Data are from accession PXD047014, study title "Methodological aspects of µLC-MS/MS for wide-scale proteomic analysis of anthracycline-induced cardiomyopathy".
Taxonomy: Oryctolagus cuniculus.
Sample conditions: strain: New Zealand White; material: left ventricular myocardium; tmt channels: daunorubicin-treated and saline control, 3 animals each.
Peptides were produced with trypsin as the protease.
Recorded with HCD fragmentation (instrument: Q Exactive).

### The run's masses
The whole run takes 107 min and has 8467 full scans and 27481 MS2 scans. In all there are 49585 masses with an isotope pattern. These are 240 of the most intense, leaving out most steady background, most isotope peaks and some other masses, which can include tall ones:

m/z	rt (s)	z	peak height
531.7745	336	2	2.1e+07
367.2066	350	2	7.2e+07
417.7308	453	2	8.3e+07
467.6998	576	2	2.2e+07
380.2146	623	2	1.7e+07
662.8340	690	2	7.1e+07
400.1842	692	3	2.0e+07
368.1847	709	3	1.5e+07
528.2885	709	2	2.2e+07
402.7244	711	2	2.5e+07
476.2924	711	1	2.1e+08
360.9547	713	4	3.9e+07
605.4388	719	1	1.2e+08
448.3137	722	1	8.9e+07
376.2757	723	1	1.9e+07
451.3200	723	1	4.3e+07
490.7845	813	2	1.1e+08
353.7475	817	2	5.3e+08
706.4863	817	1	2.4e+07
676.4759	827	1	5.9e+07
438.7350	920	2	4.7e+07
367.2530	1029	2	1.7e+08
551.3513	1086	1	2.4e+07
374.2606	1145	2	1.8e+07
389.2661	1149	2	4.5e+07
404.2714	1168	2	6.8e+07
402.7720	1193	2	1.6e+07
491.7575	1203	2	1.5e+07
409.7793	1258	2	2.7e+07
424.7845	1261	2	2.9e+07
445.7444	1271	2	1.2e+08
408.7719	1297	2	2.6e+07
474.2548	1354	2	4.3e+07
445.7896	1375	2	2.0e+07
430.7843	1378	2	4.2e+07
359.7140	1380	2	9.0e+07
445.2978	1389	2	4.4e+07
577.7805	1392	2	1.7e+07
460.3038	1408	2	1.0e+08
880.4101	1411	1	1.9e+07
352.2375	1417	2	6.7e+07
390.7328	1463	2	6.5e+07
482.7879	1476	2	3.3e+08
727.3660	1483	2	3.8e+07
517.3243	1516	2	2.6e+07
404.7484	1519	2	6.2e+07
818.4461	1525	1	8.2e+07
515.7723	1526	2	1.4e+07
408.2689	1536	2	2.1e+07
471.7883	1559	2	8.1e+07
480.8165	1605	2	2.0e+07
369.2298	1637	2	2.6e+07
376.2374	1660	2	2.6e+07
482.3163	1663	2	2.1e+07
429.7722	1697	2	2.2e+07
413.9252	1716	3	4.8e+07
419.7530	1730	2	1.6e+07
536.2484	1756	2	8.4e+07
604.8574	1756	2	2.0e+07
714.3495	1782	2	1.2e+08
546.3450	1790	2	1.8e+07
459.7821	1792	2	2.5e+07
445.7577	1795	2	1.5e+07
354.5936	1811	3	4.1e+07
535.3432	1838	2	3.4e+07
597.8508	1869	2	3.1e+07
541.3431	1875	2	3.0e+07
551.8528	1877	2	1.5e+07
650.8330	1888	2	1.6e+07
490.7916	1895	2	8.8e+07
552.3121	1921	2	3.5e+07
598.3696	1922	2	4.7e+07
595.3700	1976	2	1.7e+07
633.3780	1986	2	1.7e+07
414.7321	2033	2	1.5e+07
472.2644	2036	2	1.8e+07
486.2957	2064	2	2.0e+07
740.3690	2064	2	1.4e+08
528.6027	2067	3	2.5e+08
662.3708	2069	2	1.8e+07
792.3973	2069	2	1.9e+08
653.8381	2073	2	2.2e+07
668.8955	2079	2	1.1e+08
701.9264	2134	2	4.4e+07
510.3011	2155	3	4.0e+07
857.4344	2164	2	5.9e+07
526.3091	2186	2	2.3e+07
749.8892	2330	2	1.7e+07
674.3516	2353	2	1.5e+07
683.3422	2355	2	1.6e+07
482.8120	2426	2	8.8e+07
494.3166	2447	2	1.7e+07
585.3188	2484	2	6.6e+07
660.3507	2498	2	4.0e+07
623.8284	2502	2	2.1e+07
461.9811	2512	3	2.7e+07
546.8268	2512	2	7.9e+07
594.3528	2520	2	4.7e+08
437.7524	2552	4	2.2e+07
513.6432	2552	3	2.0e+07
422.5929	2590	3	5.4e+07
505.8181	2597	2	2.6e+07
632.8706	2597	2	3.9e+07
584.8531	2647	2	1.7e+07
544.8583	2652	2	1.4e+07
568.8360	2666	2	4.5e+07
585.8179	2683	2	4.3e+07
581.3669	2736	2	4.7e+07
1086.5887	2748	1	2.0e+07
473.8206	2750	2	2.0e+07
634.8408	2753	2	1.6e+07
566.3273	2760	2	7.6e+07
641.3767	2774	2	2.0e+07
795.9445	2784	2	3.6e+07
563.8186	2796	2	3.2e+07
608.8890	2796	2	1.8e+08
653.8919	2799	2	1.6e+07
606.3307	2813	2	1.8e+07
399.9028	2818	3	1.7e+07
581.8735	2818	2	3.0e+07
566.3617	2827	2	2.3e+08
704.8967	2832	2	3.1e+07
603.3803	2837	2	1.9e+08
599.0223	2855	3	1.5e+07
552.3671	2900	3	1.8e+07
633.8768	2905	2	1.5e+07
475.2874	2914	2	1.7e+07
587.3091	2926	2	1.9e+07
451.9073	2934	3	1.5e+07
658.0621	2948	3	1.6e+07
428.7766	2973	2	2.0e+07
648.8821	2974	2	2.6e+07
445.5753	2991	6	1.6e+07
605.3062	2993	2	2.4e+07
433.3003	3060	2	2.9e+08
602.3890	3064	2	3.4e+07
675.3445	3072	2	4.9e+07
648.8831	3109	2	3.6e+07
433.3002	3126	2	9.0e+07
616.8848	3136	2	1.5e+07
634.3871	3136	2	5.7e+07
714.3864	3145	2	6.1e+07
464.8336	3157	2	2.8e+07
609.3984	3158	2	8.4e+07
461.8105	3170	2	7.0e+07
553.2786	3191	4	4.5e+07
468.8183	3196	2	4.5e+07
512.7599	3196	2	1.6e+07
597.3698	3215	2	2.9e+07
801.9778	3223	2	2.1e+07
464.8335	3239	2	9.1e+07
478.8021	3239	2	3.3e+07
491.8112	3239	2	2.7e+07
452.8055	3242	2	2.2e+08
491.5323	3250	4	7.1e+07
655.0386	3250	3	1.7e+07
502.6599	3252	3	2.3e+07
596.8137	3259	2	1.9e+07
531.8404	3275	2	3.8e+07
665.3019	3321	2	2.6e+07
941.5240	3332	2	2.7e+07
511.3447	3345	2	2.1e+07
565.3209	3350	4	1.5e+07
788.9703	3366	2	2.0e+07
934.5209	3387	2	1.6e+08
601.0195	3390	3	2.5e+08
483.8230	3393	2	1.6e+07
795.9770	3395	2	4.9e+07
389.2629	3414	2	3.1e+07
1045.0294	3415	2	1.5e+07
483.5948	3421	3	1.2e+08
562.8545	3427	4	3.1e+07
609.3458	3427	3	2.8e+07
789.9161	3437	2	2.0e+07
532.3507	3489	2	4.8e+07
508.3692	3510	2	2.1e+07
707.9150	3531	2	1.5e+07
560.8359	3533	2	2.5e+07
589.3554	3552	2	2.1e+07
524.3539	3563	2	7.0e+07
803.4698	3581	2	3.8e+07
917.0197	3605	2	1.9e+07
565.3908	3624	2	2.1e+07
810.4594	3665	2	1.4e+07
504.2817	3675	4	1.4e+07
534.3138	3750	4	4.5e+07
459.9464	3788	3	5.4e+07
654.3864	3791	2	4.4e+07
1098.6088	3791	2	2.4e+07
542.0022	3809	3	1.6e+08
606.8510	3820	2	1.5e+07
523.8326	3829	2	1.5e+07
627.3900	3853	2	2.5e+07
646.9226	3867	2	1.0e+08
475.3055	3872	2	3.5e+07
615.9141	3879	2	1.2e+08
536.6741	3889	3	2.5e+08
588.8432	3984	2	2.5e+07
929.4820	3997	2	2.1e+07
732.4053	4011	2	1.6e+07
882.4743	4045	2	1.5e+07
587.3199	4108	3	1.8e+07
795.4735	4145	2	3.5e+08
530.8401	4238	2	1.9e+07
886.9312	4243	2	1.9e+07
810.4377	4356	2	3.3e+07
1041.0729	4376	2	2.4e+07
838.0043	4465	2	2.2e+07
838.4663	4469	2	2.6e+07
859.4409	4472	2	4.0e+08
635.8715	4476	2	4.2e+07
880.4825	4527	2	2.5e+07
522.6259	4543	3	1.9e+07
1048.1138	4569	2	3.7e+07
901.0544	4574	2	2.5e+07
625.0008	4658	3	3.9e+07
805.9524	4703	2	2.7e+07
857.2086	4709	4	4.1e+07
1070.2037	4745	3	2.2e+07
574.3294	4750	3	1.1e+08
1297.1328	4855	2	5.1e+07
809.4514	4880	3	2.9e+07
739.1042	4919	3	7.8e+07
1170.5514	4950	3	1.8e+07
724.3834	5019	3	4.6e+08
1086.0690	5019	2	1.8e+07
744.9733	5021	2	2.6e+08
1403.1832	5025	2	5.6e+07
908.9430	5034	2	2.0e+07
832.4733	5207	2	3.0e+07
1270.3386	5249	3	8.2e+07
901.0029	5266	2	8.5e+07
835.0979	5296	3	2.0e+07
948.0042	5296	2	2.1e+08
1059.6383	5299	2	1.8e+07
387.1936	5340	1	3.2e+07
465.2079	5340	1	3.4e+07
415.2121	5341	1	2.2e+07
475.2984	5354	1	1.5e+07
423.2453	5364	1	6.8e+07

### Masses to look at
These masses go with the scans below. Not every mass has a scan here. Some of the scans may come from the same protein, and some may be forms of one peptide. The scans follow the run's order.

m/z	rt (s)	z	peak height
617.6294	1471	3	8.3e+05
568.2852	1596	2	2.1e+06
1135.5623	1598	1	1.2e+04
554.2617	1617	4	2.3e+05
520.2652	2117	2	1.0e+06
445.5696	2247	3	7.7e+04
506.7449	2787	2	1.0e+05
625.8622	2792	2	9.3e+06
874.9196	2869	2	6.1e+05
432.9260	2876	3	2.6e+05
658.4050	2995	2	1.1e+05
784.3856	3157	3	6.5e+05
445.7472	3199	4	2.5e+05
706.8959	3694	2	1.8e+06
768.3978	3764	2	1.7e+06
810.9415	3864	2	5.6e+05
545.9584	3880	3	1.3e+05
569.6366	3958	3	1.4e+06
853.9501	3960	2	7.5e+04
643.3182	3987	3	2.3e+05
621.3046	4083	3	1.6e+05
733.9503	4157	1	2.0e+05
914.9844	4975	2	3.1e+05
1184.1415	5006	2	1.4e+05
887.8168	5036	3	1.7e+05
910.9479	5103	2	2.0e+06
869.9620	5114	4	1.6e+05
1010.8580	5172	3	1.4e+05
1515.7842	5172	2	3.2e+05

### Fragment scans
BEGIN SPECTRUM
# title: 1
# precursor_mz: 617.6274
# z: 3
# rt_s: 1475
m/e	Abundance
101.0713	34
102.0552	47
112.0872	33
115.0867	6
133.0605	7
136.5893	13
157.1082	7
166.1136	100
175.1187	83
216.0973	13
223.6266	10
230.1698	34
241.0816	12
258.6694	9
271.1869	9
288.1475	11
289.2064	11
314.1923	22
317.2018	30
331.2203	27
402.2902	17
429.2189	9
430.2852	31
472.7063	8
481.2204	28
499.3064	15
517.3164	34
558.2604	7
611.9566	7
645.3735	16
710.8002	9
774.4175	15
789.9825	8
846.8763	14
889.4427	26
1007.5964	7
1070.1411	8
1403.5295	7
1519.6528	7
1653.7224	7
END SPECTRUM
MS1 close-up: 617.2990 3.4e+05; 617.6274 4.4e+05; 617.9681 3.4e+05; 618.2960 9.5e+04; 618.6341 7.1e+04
Marked peaks:
101.0713 immonium Q
102.0552 immonium E
112.0872 immonium R-NH3
157.1082 y1-H2O
166.1136 y2 2+
175.1187 y1
216.0973 SQ internal
223.6266 y3 2+
230.1698 tag ion
288.1475 y4 2+
289.2064 a1
314.1923 y2-NH3
317.2018 b1
331.2203 y2
402.2902 a2
429.2189 y3-NH3
430.2852 b2
472.7063 y7-NH3 2+
481.2204 y7 2+
499.3064 b3-H2O
517.3164 b3
558.2604 y4-NH3
645.3735 b4
710.8002 y11 2+
774.4175 b5
889.4427 b6
1519.6528 b11
Proposed peptide: (tmt)-SLSQEDQEEEDRR with an M+1 precursor (strong, 90%)

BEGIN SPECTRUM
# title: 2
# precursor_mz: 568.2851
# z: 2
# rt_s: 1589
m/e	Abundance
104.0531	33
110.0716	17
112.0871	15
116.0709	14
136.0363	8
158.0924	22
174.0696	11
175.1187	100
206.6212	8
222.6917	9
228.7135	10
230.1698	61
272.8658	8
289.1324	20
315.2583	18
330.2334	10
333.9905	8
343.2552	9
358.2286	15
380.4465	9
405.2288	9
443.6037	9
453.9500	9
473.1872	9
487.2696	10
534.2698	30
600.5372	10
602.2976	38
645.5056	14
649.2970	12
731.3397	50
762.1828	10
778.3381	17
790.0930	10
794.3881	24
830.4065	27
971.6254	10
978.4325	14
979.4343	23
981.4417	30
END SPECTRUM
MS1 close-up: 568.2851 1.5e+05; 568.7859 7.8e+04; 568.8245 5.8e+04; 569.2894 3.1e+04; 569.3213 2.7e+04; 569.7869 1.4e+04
Marked peaks:
104.0531 immonium M
112.0871 immonium R-NH3
158.0924 y1-NH3
175.1187 y1
230.1698 tag ion
289.1324 y2-NH3
330.2334 a1
358.2286 b1
405.2288 y3
473.1872 EDEV internal
487.2696 b2
534.2698 y4
602.2976 b3
649.2970 y5
731.3397 b4
778.3381 y6
830.4065 b5
Proposed peptide: (tmt)-QEDEVMR (very strong, 99%)

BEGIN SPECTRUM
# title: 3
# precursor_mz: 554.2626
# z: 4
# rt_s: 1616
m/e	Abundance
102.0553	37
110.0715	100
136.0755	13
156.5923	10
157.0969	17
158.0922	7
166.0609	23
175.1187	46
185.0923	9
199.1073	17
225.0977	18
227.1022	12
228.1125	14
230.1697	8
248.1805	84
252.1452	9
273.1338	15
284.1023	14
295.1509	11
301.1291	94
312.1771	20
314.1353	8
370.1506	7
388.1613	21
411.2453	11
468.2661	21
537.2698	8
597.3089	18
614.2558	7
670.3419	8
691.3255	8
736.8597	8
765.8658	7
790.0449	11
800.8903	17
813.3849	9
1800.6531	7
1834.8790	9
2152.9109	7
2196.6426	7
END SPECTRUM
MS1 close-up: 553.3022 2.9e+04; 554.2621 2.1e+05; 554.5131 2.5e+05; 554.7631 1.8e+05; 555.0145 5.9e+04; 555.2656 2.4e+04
Marked peaks:
102.0553 immonium E
110.0715 immonium H
136.0755 immonium Y
156.5923 y2 2+
158.0922 y1-NH3
175.1187 y1
230.1697 tag ion
295.1509 y2-NH3
312.1771 y2
314.1353 SPE internal
411.2453 y3
468.2661 y4
597.3089 y5
813.3849 y7
Proposed peptide: (tmt)-YHSPEAGDESVSEEGVHR (strong, 90%)

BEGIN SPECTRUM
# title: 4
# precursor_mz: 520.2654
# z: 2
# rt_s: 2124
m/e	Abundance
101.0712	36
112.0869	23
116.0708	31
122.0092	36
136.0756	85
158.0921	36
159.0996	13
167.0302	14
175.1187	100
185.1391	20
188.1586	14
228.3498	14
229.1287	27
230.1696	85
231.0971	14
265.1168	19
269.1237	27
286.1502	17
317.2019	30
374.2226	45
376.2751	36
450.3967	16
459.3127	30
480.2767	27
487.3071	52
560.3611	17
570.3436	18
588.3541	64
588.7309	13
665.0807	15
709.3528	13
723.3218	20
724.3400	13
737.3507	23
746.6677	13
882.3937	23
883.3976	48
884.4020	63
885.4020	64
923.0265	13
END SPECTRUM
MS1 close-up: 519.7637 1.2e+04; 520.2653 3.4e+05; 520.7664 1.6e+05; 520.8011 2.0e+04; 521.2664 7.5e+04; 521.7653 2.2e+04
Marked peaks:
101.0712 immonium Q
112.0869 immonium R-NH3
158.0921 y1-NH3
175.1187 y1
230.1696 tag ion
286.1502 y2-NH3
317.2019 b1
374.2226 b2
459.3127 a3
487.3071 b3
560.3611 a4
570.3436 b4-H2O
588.3541 b4
709.3528 a5
723.3218 y6
737.3507 b5
Proposed peptide: (tmt)-SGLTC(mmts)QR (moderate, 80%)

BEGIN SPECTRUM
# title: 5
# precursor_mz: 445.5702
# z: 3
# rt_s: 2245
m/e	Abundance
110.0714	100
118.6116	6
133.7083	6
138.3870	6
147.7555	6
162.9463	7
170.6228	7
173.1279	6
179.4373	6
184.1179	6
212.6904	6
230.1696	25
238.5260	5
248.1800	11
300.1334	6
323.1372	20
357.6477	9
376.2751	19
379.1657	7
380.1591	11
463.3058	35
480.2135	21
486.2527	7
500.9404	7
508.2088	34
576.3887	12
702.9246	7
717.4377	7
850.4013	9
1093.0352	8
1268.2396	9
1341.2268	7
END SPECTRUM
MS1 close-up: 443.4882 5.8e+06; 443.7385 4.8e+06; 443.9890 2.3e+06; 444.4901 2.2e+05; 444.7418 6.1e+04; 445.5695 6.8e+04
Marked peaks:
110.0714 immonium H
230.1696 tag ion
323.1372 b3 2+
376.2751 y1
379.1657 b1
380.1591 b4 2+
463.3058 y2
480.2135 b6 2+
508.2088 b2
576.3887 y3
Proposed peptide: (tmt)-C(mmts)EHNLSK(tmt) (very strong, 99%)

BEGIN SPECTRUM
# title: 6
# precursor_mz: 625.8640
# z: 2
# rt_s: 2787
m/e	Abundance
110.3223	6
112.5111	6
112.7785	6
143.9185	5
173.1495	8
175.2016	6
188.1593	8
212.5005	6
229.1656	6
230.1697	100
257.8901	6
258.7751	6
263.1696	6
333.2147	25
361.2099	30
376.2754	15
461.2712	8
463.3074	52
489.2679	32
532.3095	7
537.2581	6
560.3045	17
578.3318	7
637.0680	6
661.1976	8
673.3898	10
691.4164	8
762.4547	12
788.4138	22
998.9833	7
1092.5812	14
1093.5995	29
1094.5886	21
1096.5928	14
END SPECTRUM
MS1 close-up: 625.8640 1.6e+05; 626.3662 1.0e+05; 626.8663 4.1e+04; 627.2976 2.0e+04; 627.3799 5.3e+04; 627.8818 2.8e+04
Marked peaks:
230.1697 tag ion
333.2147 a1
361.2099 b1
376.2754 y1
461.2712 a2
463.3074 y2
489.2679 b2
532.3095 a3
560.3045 b3
578.3318 y3
673.3898 b4
691.4164 y4
762.4547 y5
788.4138 b5
Proposed peptide: (tmt)-MQALDSK(tmt) (very strong, 99%)

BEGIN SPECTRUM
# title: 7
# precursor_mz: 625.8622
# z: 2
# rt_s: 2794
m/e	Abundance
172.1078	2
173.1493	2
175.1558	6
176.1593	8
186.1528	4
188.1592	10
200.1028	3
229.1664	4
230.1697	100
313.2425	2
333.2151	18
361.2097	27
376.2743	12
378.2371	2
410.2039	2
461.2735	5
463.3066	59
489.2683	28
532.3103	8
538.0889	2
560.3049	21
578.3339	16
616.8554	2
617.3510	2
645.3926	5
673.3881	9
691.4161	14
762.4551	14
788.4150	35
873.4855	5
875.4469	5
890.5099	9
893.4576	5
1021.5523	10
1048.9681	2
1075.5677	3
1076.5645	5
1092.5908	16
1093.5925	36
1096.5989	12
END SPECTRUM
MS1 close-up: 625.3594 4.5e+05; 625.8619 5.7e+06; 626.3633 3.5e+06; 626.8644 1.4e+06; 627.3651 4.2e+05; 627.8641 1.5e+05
Same precursor as scan 6 and at about the same time. Shared peaks include that scan's b3, b4, b5, y1, y2, y3, y4 and y5.
Marked peaks:
172.1078 QA-CO internal
200.1028 QA internal
230.1697 tag ion
333.2151 a1
361.2097 b1
376.2743 y1
461.2735 a2
463.3066 y2
489.2683 b2
532.3103 a3
560.3049 b3
578.3339 y3
616.8554 precursor-H2O 2+
617.3510 precursor-NH3 2+
645.3926 a4
673.3881 b4
691.4161 y4
762.4551 y5
788.4150 b5
873.4855 y6-NH3
875.4469 b6
890.5099 y6
Proposed peptide: (tmt)-MQALDSK(tmt) (very strong, 99%)

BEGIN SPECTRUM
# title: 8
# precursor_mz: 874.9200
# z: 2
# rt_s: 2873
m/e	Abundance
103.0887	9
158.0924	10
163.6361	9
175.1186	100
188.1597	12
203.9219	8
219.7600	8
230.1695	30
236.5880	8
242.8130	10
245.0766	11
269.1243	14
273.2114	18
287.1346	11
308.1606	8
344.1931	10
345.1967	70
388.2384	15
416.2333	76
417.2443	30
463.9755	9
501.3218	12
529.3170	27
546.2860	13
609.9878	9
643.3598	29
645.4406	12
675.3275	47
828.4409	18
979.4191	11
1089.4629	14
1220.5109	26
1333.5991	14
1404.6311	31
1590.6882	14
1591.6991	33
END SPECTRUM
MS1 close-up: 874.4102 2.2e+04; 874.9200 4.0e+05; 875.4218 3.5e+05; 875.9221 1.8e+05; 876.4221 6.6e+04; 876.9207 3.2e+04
Marked peaks:
158.0924 y1-NH3
175.1186 y1
230.1695 tag ion
245.0766 DE internal
287.1346 y2-NH3
345.1967 b1
388.2384 a2
416.2333 b2
417.2443 y3
501.3218 a3
529.3170 b3
546.2860 y4
643.3598 b4
675.3275 y5
828.4409 b6
1220.5109 y10
1333.5991 y11
1404.6311 y12
Proposed peptide: (tmt)-DAINQGMDEELER (very strong, 99%)

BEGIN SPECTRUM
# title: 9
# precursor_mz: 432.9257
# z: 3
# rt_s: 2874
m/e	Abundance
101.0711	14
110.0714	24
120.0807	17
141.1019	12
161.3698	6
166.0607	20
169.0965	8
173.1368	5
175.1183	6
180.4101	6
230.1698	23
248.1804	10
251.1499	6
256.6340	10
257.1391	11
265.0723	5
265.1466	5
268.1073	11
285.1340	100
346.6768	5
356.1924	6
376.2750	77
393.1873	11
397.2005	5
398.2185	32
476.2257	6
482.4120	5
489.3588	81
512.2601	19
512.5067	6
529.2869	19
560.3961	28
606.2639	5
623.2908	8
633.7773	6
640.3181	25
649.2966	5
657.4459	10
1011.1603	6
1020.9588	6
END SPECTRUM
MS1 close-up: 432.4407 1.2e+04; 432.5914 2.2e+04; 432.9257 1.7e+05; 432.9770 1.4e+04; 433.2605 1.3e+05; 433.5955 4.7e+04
Marked peaks:
101.0711 immonium Q
110.0714 immonium H
120.0807 immonium F
141.1019 PA-CO internal
169.0965 PA internal
230.1698 tag ion
251.1499 HI internal
256.6340 b4 2+
257.1391 a2
285.1340 b2
356.1924 INQ internal
376.2750 y1
398.2185 b3
489.3588 y2
512.2601 b4
560.3961 y3
623.2908 b5-NH3
640.3181 b5
657.4459 y4
Proposed peptide: FHINQPALK(tmt) (very strong, 99%)

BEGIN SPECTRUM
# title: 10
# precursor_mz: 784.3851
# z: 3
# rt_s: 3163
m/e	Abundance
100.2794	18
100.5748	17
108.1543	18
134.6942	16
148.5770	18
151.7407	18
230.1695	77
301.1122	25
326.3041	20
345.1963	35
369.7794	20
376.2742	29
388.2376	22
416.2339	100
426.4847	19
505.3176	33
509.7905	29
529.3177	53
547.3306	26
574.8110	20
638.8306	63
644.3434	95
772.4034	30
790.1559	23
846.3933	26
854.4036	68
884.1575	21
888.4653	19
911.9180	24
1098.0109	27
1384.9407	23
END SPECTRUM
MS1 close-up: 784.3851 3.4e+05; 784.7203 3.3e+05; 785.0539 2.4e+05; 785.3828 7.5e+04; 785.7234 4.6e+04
Against scan 8, the neutral mass is about 602.31 Da heavier. The peaks in common include scan 8's b1, b2 and b3.
Marked peaks:
230.1695 tag ion
301.1122 N(deam)QG internal
345.1963 b1
376.2742 y1
388.2376 a2
416.2339 b2
505.3176 y2
509.7905 y6 2+
529.3177 b3
638.8306 y8 2+
644.3434 b4
772.4034 b5
854.4036 y12 2+
888.4653 y5-NH3
911.9180 y13 2+
Proposed peptide: (tmt)-DAIN(deam)QGMDEELERDEK(tmt) (very strong, 99%)

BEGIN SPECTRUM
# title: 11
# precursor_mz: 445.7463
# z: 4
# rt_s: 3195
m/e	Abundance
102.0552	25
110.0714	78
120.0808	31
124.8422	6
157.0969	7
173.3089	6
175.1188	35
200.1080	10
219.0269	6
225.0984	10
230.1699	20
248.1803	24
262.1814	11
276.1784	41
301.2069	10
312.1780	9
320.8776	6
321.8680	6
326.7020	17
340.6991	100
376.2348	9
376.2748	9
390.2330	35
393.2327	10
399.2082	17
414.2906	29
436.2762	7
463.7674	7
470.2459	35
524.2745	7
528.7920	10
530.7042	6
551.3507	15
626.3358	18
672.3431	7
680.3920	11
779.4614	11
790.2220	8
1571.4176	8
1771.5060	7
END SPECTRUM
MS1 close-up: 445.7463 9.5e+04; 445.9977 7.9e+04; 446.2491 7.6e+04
Marked peaks:
102.0552 immonium E
110.0714 immonium H
120.0808 immonium F
157.0969 VG internal
175.1188 y1
200.1080 y3 2+
225.0984 SH internal
230.1699 tag ion
276.1784 b3 2+
301.2069 b1
312.1780 y2
340.6991 b4 2+
390.2330 b5 2+
399.2082 y3
414.2906 b2
463.7674 b6 2+
470.2459 y4
551.3507 b3
626.3358 y6
680.3920 b4
779.4614 b5
Proposed peptide: (tmt)-AIHEVFEVGVASHR (strong, 90%)

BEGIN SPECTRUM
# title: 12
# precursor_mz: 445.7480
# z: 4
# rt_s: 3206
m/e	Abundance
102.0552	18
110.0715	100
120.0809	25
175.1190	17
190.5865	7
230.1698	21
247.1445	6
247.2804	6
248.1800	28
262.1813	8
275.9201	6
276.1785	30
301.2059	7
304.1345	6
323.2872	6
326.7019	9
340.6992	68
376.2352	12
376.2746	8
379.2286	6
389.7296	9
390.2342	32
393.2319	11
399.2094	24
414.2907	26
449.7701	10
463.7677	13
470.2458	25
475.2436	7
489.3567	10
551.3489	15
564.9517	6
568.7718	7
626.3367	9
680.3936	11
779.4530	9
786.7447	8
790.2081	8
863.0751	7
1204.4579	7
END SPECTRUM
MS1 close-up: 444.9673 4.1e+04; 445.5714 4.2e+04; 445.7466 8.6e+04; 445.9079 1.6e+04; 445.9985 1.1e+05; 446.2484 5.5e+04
Same precursor as scan 11 and at about the same time. Recurring here: scan 11's b4 2+, b5, b5 2+, b6 2+, y1, y3, y4 and y6.
Marked peaks:
102.0552 immonium E
110.0715 immonium H
120.0809 immonium F
175.1190 y1
230.1698 tag ion
247.1445 VF internal
276.1785 b3 2+
301.2059 b1
340.6992 b4 2+
390.2342 b5 2+
399.2094 y3
414.2907 b2
463.7677 b6 2+
470.2458 y4
551.3489 b3
626.3367 y6
680.3936 b4
779.4530 b5
Proposed peptide: (tmt)-AIHEVFEVGVASHR (very strong, 99%)

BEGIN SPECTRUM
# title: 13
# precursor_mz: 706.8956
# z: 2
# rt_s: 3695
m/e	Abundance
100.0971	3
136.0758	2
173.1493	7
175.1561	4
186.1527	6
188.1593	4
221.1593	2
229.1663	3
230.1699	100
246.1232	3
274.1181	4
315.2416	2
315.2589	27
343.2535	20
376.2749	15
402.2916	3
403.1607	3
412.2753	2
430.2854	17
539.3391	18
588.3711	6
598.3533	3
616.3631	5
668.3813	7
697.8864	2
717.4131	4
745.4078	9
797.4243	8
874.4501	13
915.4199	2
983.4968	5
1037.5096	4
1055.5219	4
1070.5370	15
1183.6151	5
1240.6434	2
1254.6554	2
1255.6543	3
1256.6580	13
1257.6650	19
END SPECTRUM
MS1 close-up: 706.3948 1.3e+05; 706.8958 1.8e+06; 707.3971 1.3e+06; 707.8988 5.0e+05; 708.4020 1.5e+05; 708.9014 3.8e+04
Marked peaks:
136.0758 immonium Y
230.1699 tag ion
246.1232 SW-CO internal
274.1181 SW internal
315.2589 a1
343.2535 b1
376.2749 y1
402.2916 a2
403.1607 SWE internal
412.2753 b2-H2O
430.2854 b2
539.3391 y2
588.3711 a3
598.3533 b3-H2O
616.3631 b3
668.3813 y3
697.8864 precursor-H2O 2+
717.4131 a4
745.4078 b4
797.4243 y4
874.4501 b5
983.4968 y5
1037.5096 b6
1070.5370 y6
Proposed peptide: (tmt)-ISWEEYK(tmt) (very strong, 99%)

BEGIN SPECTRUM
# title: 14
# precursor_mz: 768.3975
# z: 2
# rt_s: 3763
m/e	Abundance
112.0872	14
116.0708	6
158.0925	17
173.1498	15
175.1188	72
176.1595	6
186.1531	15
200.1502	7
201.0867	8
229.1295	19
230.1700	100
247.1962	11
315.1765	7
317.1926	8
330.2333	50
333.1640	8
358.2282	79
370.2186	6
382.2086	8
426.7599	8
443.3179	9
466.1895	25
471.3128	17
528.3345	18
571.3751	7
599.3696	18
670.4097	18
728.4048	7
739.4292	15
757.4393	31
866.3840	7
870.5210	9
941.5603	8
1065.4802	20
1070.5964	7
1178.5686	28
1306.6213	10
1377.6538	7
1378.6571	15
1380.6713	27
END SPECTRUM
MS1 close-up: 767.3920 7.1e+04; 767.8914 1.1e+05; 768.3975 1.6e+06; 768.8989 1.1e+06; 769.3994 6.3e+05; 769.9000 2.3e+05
Marked peaks:
112.0872 immonium R-NH3
158.0925 y1-NH3
175.1188 y1
201.0867 AE internal
229.1295 y2-NH3
230.1700 tag ion
317.1926 y3
330.2333 a1
358.2282 b1
443.3179 a2
466.1895 y4
471.3128 b2
528.3345 b3
571.3751 a4
599.3696 b4
670.4097 b5
739.4292 b6-H2O
757.4393 b6
866.3840 y8
870.5210 b7
941.5603 b8
1065.4802 y11
1070.5964 b9
1178.5686 y12
Proposed peptide: (tmt)-QLGAASIAEC(mmts)AAR (very strong, 99%)

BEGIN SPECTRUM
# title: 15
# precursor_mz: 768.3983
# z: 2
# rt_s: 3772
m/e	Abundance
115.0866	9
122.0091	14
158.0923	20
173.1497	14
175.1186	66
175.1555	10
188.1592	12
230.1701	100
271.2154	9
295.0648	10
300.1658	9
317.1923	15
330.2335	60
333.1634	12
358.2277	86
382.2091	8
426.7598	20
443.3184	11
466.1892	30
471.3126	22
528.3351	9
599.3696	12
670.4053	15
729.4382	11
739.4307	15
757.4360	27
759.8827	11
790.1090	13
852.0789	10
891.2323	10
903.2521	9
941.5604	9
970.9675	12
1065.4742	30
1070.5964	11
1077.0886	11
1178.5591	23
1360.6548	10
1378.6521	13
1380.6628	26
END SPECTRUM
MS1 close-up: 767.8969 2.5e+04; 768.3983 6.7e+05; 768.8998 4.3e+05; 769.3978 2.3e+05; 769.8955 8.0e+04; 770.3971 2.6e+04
Same precursor as scan 14 and at about the same time. The peaks in common include that scan's b6, b8, b9, y1, y3, y4, y11 and y12.
Marked peaks:
158.0923 y1-NH3
175.1186 y1
230.1701 tag ion
300.1658 y3-NH3
317.1923 y3
330.2335 a1
358.2277 b1
443.3184 a2
466.1892 y4
471.3126 b2
528.3351 b3
599.3696 b4
670.4053 b5
729.4382 a6
739.4307 b6-H2O
757.4360 b6
759.8827 precursor-NH3 2+
941.5604 b8
1065.4742 y11
1070.5964 b9
1178.5591 y12
Proposed peptide: (tmt)-QLGAASIAEC(mmts)AAR (very strong, 99%)

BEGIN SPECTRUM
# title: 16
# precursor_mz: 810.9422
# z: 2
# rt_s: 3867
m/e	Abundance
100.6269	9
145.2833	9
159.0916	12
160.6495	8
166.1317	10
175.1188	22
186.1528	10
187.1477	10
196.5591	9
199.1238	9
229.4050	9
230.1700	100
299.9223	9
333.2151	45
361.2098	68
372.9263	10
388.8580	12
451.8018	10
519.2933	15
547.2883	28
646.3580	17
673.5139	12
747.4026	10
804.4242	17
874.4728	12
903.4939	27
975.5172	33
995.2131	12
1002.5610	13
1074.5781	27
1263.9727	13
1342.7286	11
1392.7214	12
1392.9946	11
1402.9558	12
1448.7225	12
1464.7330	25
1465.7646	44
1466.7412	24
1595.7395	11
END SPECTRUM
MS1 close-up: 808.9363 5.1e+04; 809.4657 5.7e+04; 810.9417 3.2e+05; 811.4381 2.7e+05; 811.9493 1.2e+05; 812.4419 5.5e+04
Marked peaks:
159.0916 immonium W
175.1188 y1
230.1700 tag ion
333.2151 a1
361.2098 b1
519.2933 a2
547.2883 b2
646.3580 b3
747.4026 b4
804.4242 b5
874.4728 y9
903.4939 b6
975.5172 y10
1002.5610 b7
1074.5781 y11
Proposed peptide: (tmt)-MWVTGVVTQGASR (very strong, 99%)

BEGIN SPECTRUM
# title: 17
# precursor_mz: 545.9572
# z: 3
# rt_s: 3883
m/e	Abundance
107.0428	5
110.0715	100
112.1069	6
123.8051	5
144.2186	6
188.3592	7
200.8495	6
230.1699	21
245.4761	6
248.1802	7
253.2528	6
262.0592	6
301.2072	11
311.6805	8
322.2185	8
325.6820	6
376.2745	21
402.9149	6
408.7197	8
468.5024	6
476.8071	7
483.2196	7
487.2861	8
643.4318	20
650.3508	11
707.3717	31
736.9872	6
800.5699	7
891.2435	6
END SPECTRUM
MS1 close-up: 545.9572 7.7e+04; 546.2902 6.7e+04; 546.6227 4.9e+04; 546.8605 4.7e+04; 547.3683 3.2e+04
Marked peaks:
110.0715 immonium H
230.1699 tag ion
301.2072 b1
322.2185 y4 2+
376.2745 y1
487.2861 b2
643.4318 y4
650.3508 b3
707.3717 b4
Proposed peptide: (tmt)-AWYGHC(mmts)PGLK(tmt) (very strong, 99%)

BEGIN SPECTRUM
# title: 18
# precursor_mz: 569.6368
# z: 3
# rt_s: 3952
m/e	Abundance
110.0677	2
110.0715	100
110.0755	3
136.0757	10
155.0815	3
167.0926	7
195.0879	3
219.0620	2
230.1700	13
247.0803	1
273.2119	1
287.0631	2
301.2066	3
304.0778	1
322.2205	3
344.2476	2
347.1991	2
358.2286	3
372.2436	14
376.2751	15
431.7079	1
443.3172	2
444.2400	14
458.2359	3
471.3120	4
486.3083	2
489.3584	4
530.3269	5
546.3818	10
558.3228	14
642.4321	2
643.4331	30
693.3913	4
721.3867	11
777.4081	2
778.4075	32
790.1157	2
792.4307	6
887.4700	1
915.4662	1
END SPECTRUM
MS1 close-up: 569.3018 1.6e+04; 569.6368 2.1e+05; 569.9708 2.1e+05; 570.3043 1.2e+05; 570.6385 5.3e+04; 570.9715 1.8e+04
Relative to scan 17, this peptide measures about 71.04 Da heavier. Recurring here: scan 17's b1, y1, y4 and y4 2+. Shifted by that mass: that scan's b2 to 558.3228 (b3 here), b3 to 721.3867 (b4 here), b4 to 778.4075 (b5 here).
Marked peaks:
110.0715 immonium H
136.0757 immonium Y
155.0815 PG internal
167.0926 GH-CO internal
195.0879 GH internal
230.1700 tag ion
273.2119 a1
287.0631 HC(mmts) internal
301.2066 b1
304.0778 C(mmts)PG internal
322.2205 y4 2+
344.2476 a2
372.2436 b2
376.2751 y1
458.2359 b6 2+
489.3584 y2
530.3269 a3
546.3818 y3
558.3228 b3
643.4331 y4
693.3913 a4
721.3867 b4
778.4075 b5
792.4307 y5
887.4700 a6
915.4662 b6
Proposed peptide: (tmt)-AAWYGHC(mmts)PGLK(tmt) (very strong, 99%)

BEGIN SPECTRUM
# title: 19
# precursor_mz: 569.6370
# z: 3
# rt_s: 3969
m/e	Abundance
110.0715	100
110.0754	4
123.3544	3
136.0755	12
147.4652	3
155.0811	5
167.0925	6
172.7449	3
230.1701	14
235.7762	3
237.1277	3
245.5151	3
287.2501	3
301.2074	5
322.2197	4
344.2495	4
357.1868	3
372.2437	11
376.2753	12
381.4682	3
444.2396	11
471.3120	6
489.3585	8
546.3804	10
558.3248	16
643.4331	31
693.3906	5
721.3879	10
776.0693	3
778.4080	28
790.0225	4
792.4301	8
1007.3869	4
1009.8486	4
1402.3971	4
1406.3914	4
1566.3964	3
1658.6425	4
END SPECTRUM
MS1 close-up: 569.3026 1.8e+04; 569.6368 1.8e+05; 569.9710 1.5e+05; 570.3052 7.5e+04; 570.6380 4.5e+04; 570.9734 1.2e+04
Same precursor as scan 18 and at about the same time. Shared peaks include scan 18's b4, b5, y1, y2, y3, y4, y4 2+ and y5.
Marked peaks:
110.0715 immonium H
136.0755 immonium Y
155.0811 PG internal
230.1701 tag ion
301.2074 b1
322.2197 y4 2+
344.2495 a2
372.2437 b2
376.2753 y1
489.3585 y2
546.3804 y3
558.3248 b3
643.4331 y4
693.3906 a4
721.3879 b4
778.4080 b5
792.4301 y5
Proposed peptide: (tmt)-AAWYGHC(mmts)PGLK(tmt) (very strong, 99%)

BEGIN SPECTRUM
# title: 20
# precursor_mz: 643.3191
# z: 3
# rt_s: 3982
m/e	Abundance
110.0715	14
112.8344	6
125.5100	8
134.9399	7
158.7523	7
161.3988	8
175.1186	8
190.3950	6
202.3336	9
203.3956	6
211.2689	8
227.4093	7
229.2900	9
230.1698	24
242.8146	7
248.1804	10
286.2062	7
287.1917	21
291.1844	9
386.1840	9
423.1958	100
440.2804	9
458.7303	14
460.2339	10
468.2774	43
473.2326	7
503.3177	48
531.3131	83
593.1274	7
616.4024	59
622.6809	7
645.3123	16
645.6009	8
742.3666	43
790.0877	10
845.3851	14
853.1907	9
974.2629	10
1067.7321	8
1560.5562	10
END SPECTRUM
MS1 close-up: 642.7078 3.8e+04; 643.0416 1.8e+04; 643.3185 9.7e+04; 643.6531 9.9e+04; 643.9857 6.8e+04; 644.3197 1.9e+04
Marked peaks:
110.0715 immonium H
175.1186 y1
230.1698 tag ion
291.1844 b3 2+
386.1840 y3-NH3
423.1958 b5 2+
440.2804 a2
460.2339 y4
468.2774 b2
645.3123 y6
742.3666 y7
845.3851 b5
Proposed peptide: (tmt)-THLC(mmts)DVEIPGQGPMR (very strong, 99%)

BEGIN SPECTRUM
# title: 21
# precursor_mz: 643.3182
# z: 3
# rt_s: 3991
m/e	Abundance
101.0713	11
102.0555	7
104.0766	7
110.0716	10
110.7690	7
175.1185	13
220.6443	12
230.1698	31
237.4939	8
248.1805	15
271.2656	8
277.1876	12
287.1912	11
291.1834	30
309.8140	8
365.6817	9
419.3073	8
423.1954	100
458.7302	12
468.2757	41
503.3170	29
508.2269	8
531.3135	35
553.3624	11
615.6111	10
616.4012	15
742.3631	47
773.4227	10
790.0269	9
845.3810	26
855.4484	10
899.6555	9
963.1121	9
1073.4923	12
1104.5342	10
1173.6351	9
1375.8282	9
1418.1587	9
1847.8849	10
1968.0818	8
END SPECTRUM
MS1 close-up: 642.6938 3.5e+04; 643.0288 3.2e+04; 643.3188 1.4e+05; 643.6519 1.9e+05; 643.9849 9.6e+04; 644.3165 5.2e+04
Same precursor as scan 20 and at about the same time. Recurring here: scan 20's b2, b3 2+, b5, b5 2+, y1 and y7.
Marked peaks:
101.0713 immonium Q
102.0555 immonium E
110.0716 immonium H
175.1185 y1
230.1698 tag ion
291.1834 b3 2+
365.6817 b4 2+
423.1954 b5 2+
468.2757 b2
553.3624 a3
742.3631 y7
845.3810 b5
855.4484 y8
1073.4923 b7
Proposed peptide: (tmt)-THLC(mmts)DVEIPGQGPMR (very strong, 99%)

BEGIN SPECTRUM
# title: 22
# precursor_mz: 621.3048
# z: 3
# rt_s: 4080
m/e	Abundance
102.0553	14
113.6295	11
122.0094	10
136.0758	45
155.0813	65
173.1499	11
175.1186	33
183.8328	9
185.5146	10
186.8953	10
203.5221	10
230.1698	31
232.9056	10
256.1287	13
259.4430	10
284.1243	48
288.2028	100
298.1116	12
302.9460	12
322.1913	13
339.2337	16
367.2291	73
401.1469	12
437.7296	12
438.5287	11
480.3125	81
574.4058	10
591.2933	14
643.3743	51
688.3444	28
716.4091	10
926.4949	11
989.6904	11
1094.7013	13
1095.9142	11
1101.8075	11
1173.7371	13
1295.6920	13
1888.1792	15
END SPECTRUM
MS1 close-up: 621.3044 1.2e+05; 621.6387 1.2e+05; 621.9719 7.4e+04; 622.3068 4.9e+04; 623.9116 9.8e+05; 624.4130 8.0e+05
Marked peaks:
102.0553 immonium E
136.0758 immonium Y
155.0813 PG internal
175.1186 y1
230.1698 tag ion
284.1243 PGE internal
288.2028 y2
322.1913 b3 2+
339.2337 a1
367.2291 b1
401.1469 PGMD internal
480.3125 b2
591.2933 y5
643.3743 b3
688.3444 y6
926.4949 b6
Proposed peptide: (tmt)-HLYPGEVC(mmts)PGMDIR (very strong, 99%)

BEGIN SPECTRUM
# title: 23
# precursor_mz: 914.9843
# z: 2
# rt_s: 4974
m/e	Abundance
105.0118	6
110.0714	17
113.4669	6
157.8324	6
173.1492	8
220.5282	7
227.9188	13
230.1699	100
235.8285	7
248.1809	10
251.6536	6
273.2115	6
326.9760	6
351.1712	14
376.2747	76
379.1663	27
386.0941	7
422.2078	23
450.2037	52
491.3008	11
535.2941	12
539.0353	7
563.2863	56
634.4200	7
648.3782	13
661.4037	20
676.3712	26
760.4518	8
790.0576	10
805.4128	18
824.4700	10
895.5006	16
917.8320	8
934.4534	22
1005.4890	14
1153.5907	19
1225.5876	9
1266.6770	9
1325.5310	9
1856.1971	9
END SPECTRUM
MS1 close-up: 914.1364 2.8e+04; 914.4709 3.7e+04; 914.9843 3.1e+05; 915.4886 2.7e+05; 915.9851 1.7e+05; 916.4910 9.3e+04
Marked peaks:
230.1699 tag ion
351.1712 a1
376.2747 y1
379.1663 b1
422.2078 a2
450.2037 b2
491.3008 y2
535.2941 a3
563.2863 b3
648.3782 a4
661.4037 y4
676.3712 b4
805.4128 b5
824.4700 y5
895.5006 y6
934.4534 b6
1005.4890 b7
1153.5907 y8
1266.6770 y9
Proposed peptide: (tmt)-C(mmts)ALIEEAYGLDK(tmt) (very strong, 99%)

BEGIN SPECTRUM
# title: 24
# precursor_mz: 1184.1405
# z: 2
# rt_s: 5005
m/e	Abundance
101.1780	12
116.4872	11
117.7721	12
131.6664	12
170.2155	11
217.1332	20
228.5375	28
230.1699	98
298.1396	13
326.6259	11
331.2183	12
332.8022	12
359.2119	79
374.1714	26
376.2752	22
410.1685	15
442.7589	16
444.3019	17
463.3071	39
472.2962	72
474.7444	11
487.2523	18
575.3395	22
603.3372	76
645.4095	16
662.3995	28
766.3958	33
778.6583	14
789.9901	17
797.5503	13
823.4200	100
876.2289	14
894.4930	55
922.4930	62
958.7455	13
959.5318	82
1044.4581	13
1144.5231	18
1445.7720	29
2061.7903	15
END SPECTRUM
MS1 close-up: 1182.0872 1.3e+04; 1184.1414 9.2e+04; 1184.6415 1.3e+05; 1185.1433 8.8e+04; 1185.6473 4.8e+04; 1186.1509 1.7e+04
Marked peaks:
230.1699 tag ion
298.1396 PAE internal
331.2183 a1
359.2119 b1
374.1714 PFE internal
376.2752 y1
444.3019 a2
463.3071 y2
472.2962 b2
487.2523 PFEL internal
575.3395 a3
603.3372 b3
662.3995 y4
766.3958 b4
823.4200 b5
894.4930 a6
922.4930 b6
959.5318 y7
1445.7720 y11
Proposed peptide: (tmt)-ELMYGVPFELPAEAQSK(tmt) (very strong, 99%)

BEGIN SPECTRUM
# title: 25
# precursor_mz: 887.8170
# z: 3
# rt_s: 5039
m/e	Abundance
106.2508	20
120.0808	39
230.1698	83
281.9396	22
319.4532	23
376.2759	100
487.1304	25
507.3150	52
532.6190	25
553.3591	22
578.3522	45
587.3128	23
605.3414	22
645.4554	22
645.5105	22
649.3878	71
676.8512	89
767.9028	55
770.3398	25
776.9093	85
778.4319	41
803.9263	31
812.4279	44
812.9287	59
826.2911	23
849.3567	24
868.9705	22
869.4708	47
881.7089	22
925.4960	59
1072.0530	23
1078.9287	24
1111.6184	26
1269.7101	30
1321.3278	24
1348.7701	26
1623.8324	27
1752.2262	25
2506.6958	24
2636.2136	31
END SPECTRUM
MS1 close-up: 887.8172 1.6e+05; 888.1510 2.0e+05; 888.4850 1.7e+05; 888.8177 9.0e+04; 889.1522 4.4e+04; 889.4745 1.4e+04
Marked peaks:
120.0808 immonium F
230.1698 tag ion
376.2759 y1
507.3150 y2
578.3522 y3
649.3878 y4
676.8512 b10 2+
767.9028 b12-H2O 2+
776.9093 b12 2+
778.4319 y5
812.4279 b13 2+
812.9287 b13 2+ isotope
868.9705 b14 2+
925.4960 y6
Proposed peptide: (tmt)-LAPRPQSEEDLSALFEAAMK(tmt) (strong, 90%)

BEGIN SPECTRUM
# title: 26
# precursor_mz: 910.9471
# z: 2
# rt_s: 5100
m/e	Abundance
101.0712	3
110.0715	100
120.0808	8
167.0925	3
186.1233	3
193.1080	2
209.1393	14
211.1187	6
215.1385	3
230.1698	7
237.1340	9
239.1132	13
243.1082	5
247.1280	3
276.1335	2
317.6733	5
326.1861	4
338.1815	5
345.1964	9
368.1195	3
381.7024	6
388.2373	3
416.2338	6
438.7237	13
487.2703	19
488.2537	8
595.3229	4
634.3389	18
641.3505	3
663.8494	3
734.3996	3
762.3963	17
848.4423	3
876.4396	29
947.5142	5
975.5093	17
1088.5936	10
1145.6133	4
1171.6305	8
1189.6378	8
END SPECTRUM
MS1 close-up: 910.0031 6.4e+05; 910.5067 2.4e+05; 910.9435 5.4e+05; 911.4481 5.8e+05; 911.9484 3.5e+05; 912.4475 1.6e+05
Marked peaks:
101.0712 immonium Q
110.0715 immonium H
120.0808 immonium F
209.1393 HV-CO internal
211.1187 TH-CO internal
215.1385 LT internal
230.1698 tag ion
237.1340 HV internal
239.1132 TH internal
243.1082 QN internal
247.1280 y2
276.1335 FQ internal
338.1815 THV internal
345.1964 b1
388.2373 a2
416.2338 b2
487.2703 b3
634.3389 b4
663.8494 b10 2+
734.3996 a5
762.3963 b5
848.4423 a6
876.4396 b6
947.5142 a7
975.5093 b7
1088.5936 b8
1171.6305 b9-H2O
1189.6378 b9
Proposed peptide: (tmt)-DAAFQNVLTHVC(mmts)LD (very strong, 99%)

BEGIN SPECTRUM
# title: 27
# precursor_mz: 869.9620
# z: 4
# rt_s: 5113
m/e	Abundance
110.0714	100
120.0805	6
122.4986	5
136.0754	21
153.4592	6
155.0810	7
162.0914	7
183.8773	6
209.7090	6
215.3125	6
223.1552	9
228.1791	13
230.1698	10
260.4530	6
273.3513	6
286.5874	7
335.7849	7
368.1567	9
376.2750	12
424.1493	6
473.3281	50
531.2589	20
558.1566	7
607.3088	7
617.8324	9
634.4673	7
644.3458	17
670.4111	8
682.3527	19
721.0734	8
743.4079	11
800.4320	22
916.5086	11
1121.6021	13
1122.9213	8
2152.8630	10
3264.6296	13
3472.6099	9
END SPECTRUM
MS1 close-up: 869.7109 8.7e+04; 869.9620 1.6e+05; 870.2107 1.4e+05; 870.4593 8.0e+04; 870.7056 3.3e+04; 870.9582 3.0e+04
Marked peaks:
110.0714 immonium H
120.0805 immonium F
155.0810 GP internal
230.1698 tag ion
368.1567 THE internal
376.2750 y1
473.3281 y2
531.2589 b3
617.8324 b10 2+
644.3458 b4
682.3527 b11 2+
743.4079 b5
800.4320 b6
916.5086 y5
Proposed peptide: (tmt)-ADDIVGPVTHEIFENNVVHLMWQEPK(tmt) with an M+1 precursor (strong, 85%)

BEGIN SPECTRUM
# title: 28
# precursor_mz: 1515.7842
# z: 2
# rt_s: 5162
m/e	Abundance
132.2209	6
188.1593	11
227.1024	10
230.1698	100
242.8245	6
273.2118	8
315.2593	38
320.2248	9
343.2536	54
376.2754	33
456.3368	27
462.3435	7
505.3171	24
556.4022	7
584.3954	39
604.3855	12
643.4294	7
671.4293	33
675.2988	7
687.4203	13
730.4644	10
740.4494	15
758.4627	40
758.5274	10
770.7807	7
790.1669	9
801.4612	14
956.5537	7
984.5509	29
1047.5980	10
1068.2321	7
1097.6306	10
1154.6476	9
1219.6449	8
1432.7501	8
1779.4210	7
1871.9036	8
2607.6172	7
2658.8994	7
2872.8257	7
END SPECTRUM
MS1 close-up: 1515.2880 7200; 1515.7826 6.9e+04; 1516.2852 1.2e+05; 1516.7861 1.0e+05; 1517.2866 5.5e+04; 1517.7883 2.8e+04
Marked peaks:
227.1024 PE internal
230.1698 tag ion
315.2593 a1
343.2536 b1
376.2754 y1
456.3368 b2
505.3171 y2
556.4022 a3
584.3954 b3
604.3855 y3
643.4294 a4
671.4293 b4
675.2988 PEIGYD internal
730.4644 a5
740.4494 b5-H2O
758.4627 b5
956.5537 a7
984.5509 b7
1097.6306 b8
1432.7501 b11
Proposed peptide: (tmt)-ILQSSPEIGYDAM(ox)LGDFVNMVEK(tmt) (weak, 55%) or (tmt)-ILQSSPEIGYDAMLGDFVNM(ox)VEK(tmt) (weak, 40%)

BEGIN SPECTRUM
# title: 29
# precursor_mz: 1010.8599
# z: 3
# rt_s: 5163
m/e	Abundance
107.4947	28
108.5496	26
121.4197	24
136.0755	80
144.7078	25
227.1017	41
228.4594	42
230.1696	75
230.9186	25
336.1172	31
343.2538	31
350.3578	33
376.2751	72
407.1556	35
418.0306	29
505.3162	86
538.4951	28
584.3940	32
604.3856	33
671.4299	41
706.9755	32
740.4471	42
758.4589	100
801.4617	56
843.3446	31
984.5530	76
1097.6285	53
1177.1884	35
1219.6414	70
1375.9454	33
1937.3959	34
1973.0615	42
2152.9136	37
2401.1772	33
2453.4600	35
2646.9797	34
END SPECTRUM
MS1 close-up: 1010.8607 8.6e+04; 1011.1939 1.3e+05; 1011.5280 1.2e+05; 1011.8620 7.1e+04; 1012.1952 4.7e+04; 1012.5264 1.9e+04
Marked peaks:
136.0755 immonium Y
227.1017 PE internal
230.1696 tag ion
336.1172 GYD internal
343.2538 b1
376.2751 y1
407.1556 GYDA internal
505.3162 y2
584.3940 b3
604.3856 y3
671.4299 b4
740.4471 b5-H2O
758.4589 b5
801.4617 y5-CH4SO
984.5530 b7
1097.6285 b8
1219.6414 y9-CH4SO
Proposed peptide: (tmt)-ILQSSPEIGYDAMLGDFVNM(ox)VEK(tmt) (weak, 55%) or (tmt)-ILQSSPEIGYDAM(ox)LGDFVNMVEK(tmt) (very weak, 30%)

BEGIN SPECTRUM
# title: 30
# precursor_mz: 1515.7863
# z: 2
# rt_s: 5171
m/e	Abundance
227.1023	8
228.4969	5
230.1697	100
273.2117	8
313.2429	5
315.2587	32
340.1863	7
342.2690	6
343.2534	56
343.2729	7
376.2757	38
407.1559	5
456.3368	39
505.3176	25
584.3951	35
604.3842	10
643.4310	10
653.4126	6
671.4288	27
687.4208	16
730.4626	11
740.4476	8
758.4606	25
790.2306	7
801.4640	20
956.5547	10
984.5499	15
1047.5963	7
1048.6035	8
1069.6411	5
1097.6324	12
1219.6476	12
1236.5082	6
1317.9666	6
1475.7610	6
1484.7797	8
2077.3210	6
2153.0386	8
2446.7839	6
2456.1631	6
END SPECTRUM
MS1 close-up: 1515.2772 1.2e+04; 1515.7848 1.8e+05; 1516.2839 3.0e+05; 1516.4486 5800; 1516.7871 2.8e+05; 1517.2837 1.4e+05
Marked peaks:
227.1023 PE internal
230.1697 tag ion
315.2587 a1
340.1863 PEI internal
343.2534 b1
376.2757 y1
407.1559 GYDA internal
456.3368 b2
505.3176 y2
584.3951 b3
604.3842 y3
643.4310 a4
653.4126 b4-H2O
671.4288 b4
730.4626 a5
740.4476 b5-H2O
758.4606 b5
956.5547 a7
984.5499 b7
1069.6411 a8
1097.6324 b8
Proposed peptide: (tmt)-ILQSSPEIGYDAM(ox)LGDFVNMVEK(tmt) (weak, 50%) or (tmt)-ILQSSPEIGYDAMLGDFVNM(ox)VEK(tmt) (weak, 40%)

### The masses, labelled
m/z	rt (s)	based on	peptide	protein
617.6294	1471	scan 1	(tmt)-SLSQEDQEEEDRR with an M+1 precursor	HRC
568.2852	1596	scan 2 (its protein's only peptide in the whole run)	(tmt)-QEDEVMR	ARPC3 (rests on one peptide)
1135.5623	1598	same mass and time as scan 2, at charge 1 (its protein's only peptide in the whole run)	(tmt)-QEDEVMR	ARPC3 (rests on one peptide)
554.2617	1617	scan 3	(tmt)-YHSPEAGDESVSEEGVHR	HRC
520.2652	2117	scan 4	(tmt)-SGLTC(mmts)QR (uncertain)	PLG, if the peptide is right
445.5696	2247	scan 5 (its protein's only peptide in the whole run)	(tmt)-C(mmts)EHNLSK(tmt)	DCTN4 (rests on one peptide)
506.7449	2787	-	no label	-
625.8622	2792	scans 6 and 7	(tmt)-MQALDSK(tmt)	SLC16A7
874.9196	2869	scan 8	(tmt)-DAINQGMDEELER	PDHB
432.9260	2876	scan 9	FHINQPALK(tmt)	ATAD1
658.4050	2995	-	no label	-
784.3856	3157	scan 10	(tmt)-DAIN(deam)QGMDEELERDEK(tmt)	PDHB
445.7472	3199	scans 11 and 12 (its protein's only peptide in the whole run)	(tmt)-AIHEVFEVGVASHR	RRAGC (rests on one peptide)
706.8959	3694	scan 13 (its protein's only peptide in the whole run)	(tmt)-ISWEEYK(tmt)	RCN1 (rests on one peptide)
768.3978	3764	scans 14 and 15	(tmt)-QLGAASIAEC(mmts)AAR	PLG
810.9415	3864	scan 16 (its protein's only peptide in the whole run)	(tmt)-MWVTGVVTQGASR	Milk fat globule EGF and factor V/VIII domain containing (G1T521) (rests on one peptide)
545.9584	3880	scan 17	(tmt)-AWYGHC(mmts)PGLK(tmt)	PDHB
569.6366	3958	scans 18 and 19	(tmt)-AAWYGHC(mmts)PGLK(tmt)	PDHB
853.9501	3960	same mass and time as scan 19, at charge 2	(tmt)-AAWYGHC(mmts)PGLK(tmt)	PDHB
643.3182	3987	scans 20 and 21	(tmt)-THLC(mmts)DVEIPGQGPMR	NIT1
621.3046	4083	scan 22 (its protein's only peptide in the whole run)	(tmt)-HLYPGEVC(mmts)PGMDIR	INSR (rests on one peptide)
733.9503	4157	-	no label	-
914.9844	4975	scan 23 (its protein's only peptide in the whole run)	(tmt)-C(mmts)ALIEEAYGLDK(tmt)	KPNA5 (rests on one peptide)
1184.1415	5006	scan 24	(tmt)-ELMYGVPFELPAEAQSK(tmt)	PDHB
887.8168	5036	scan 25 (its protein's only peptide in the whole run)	(tmt)-LAPRPQSEEDLSALFEAAMK(tmt)	ADHFE1 (rests on one peptide)
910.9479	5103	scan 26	(tmt)-DAAFQNVLTHVC(mmts)LD	ATAD1
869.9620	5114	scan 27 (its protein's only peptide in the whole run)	(tmt)-ADDIVGPVTHEIFENNVVHLMWQEPK(tmt) with an M+1 precursor	INSR (rests on one peptide)
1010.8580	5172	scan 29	(tmt)-ILQSSPEIGYDAMLGDFVNM(ox)VEK(tmt) (site uncertain)	HSPD1
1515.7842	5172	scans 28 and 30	(tmt)-ILQSSPEIGYDAM(ox)LGDFVNMVEK(tmt) (site uncertain)	HSPD1

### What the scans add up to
- Scans 1 and 3: 2 peptides of Sarcoplasmic reticulum histidine-rich calcium-binding protein (HRC, P16230). These scans cover residues 109-126 and 694-706 of its 852 residues.
- Scans 8, 10, 17, 18, 19 and 24: 5 peptides of Pyruvate dehydrogenase E1 component subunit beta (PDHB, G1T9V1). These scans cover residues 37-52, 163-173 and 203-219 of its 359 residues.
- Scans 9 and 26: 2 peptides of Outer mitochondrial transmembrane helix translocase (ATAD1, G1T2K6). These scans cover residues 255-263 and 348-361 of its 361 residues.
- Scans 22 and 27: 2 peptides of Tyrosine-protein kinase receptor (INSR, A0A5F9DAH8). These scans cover residues 25-38 and 847-872 of its 1377 residues.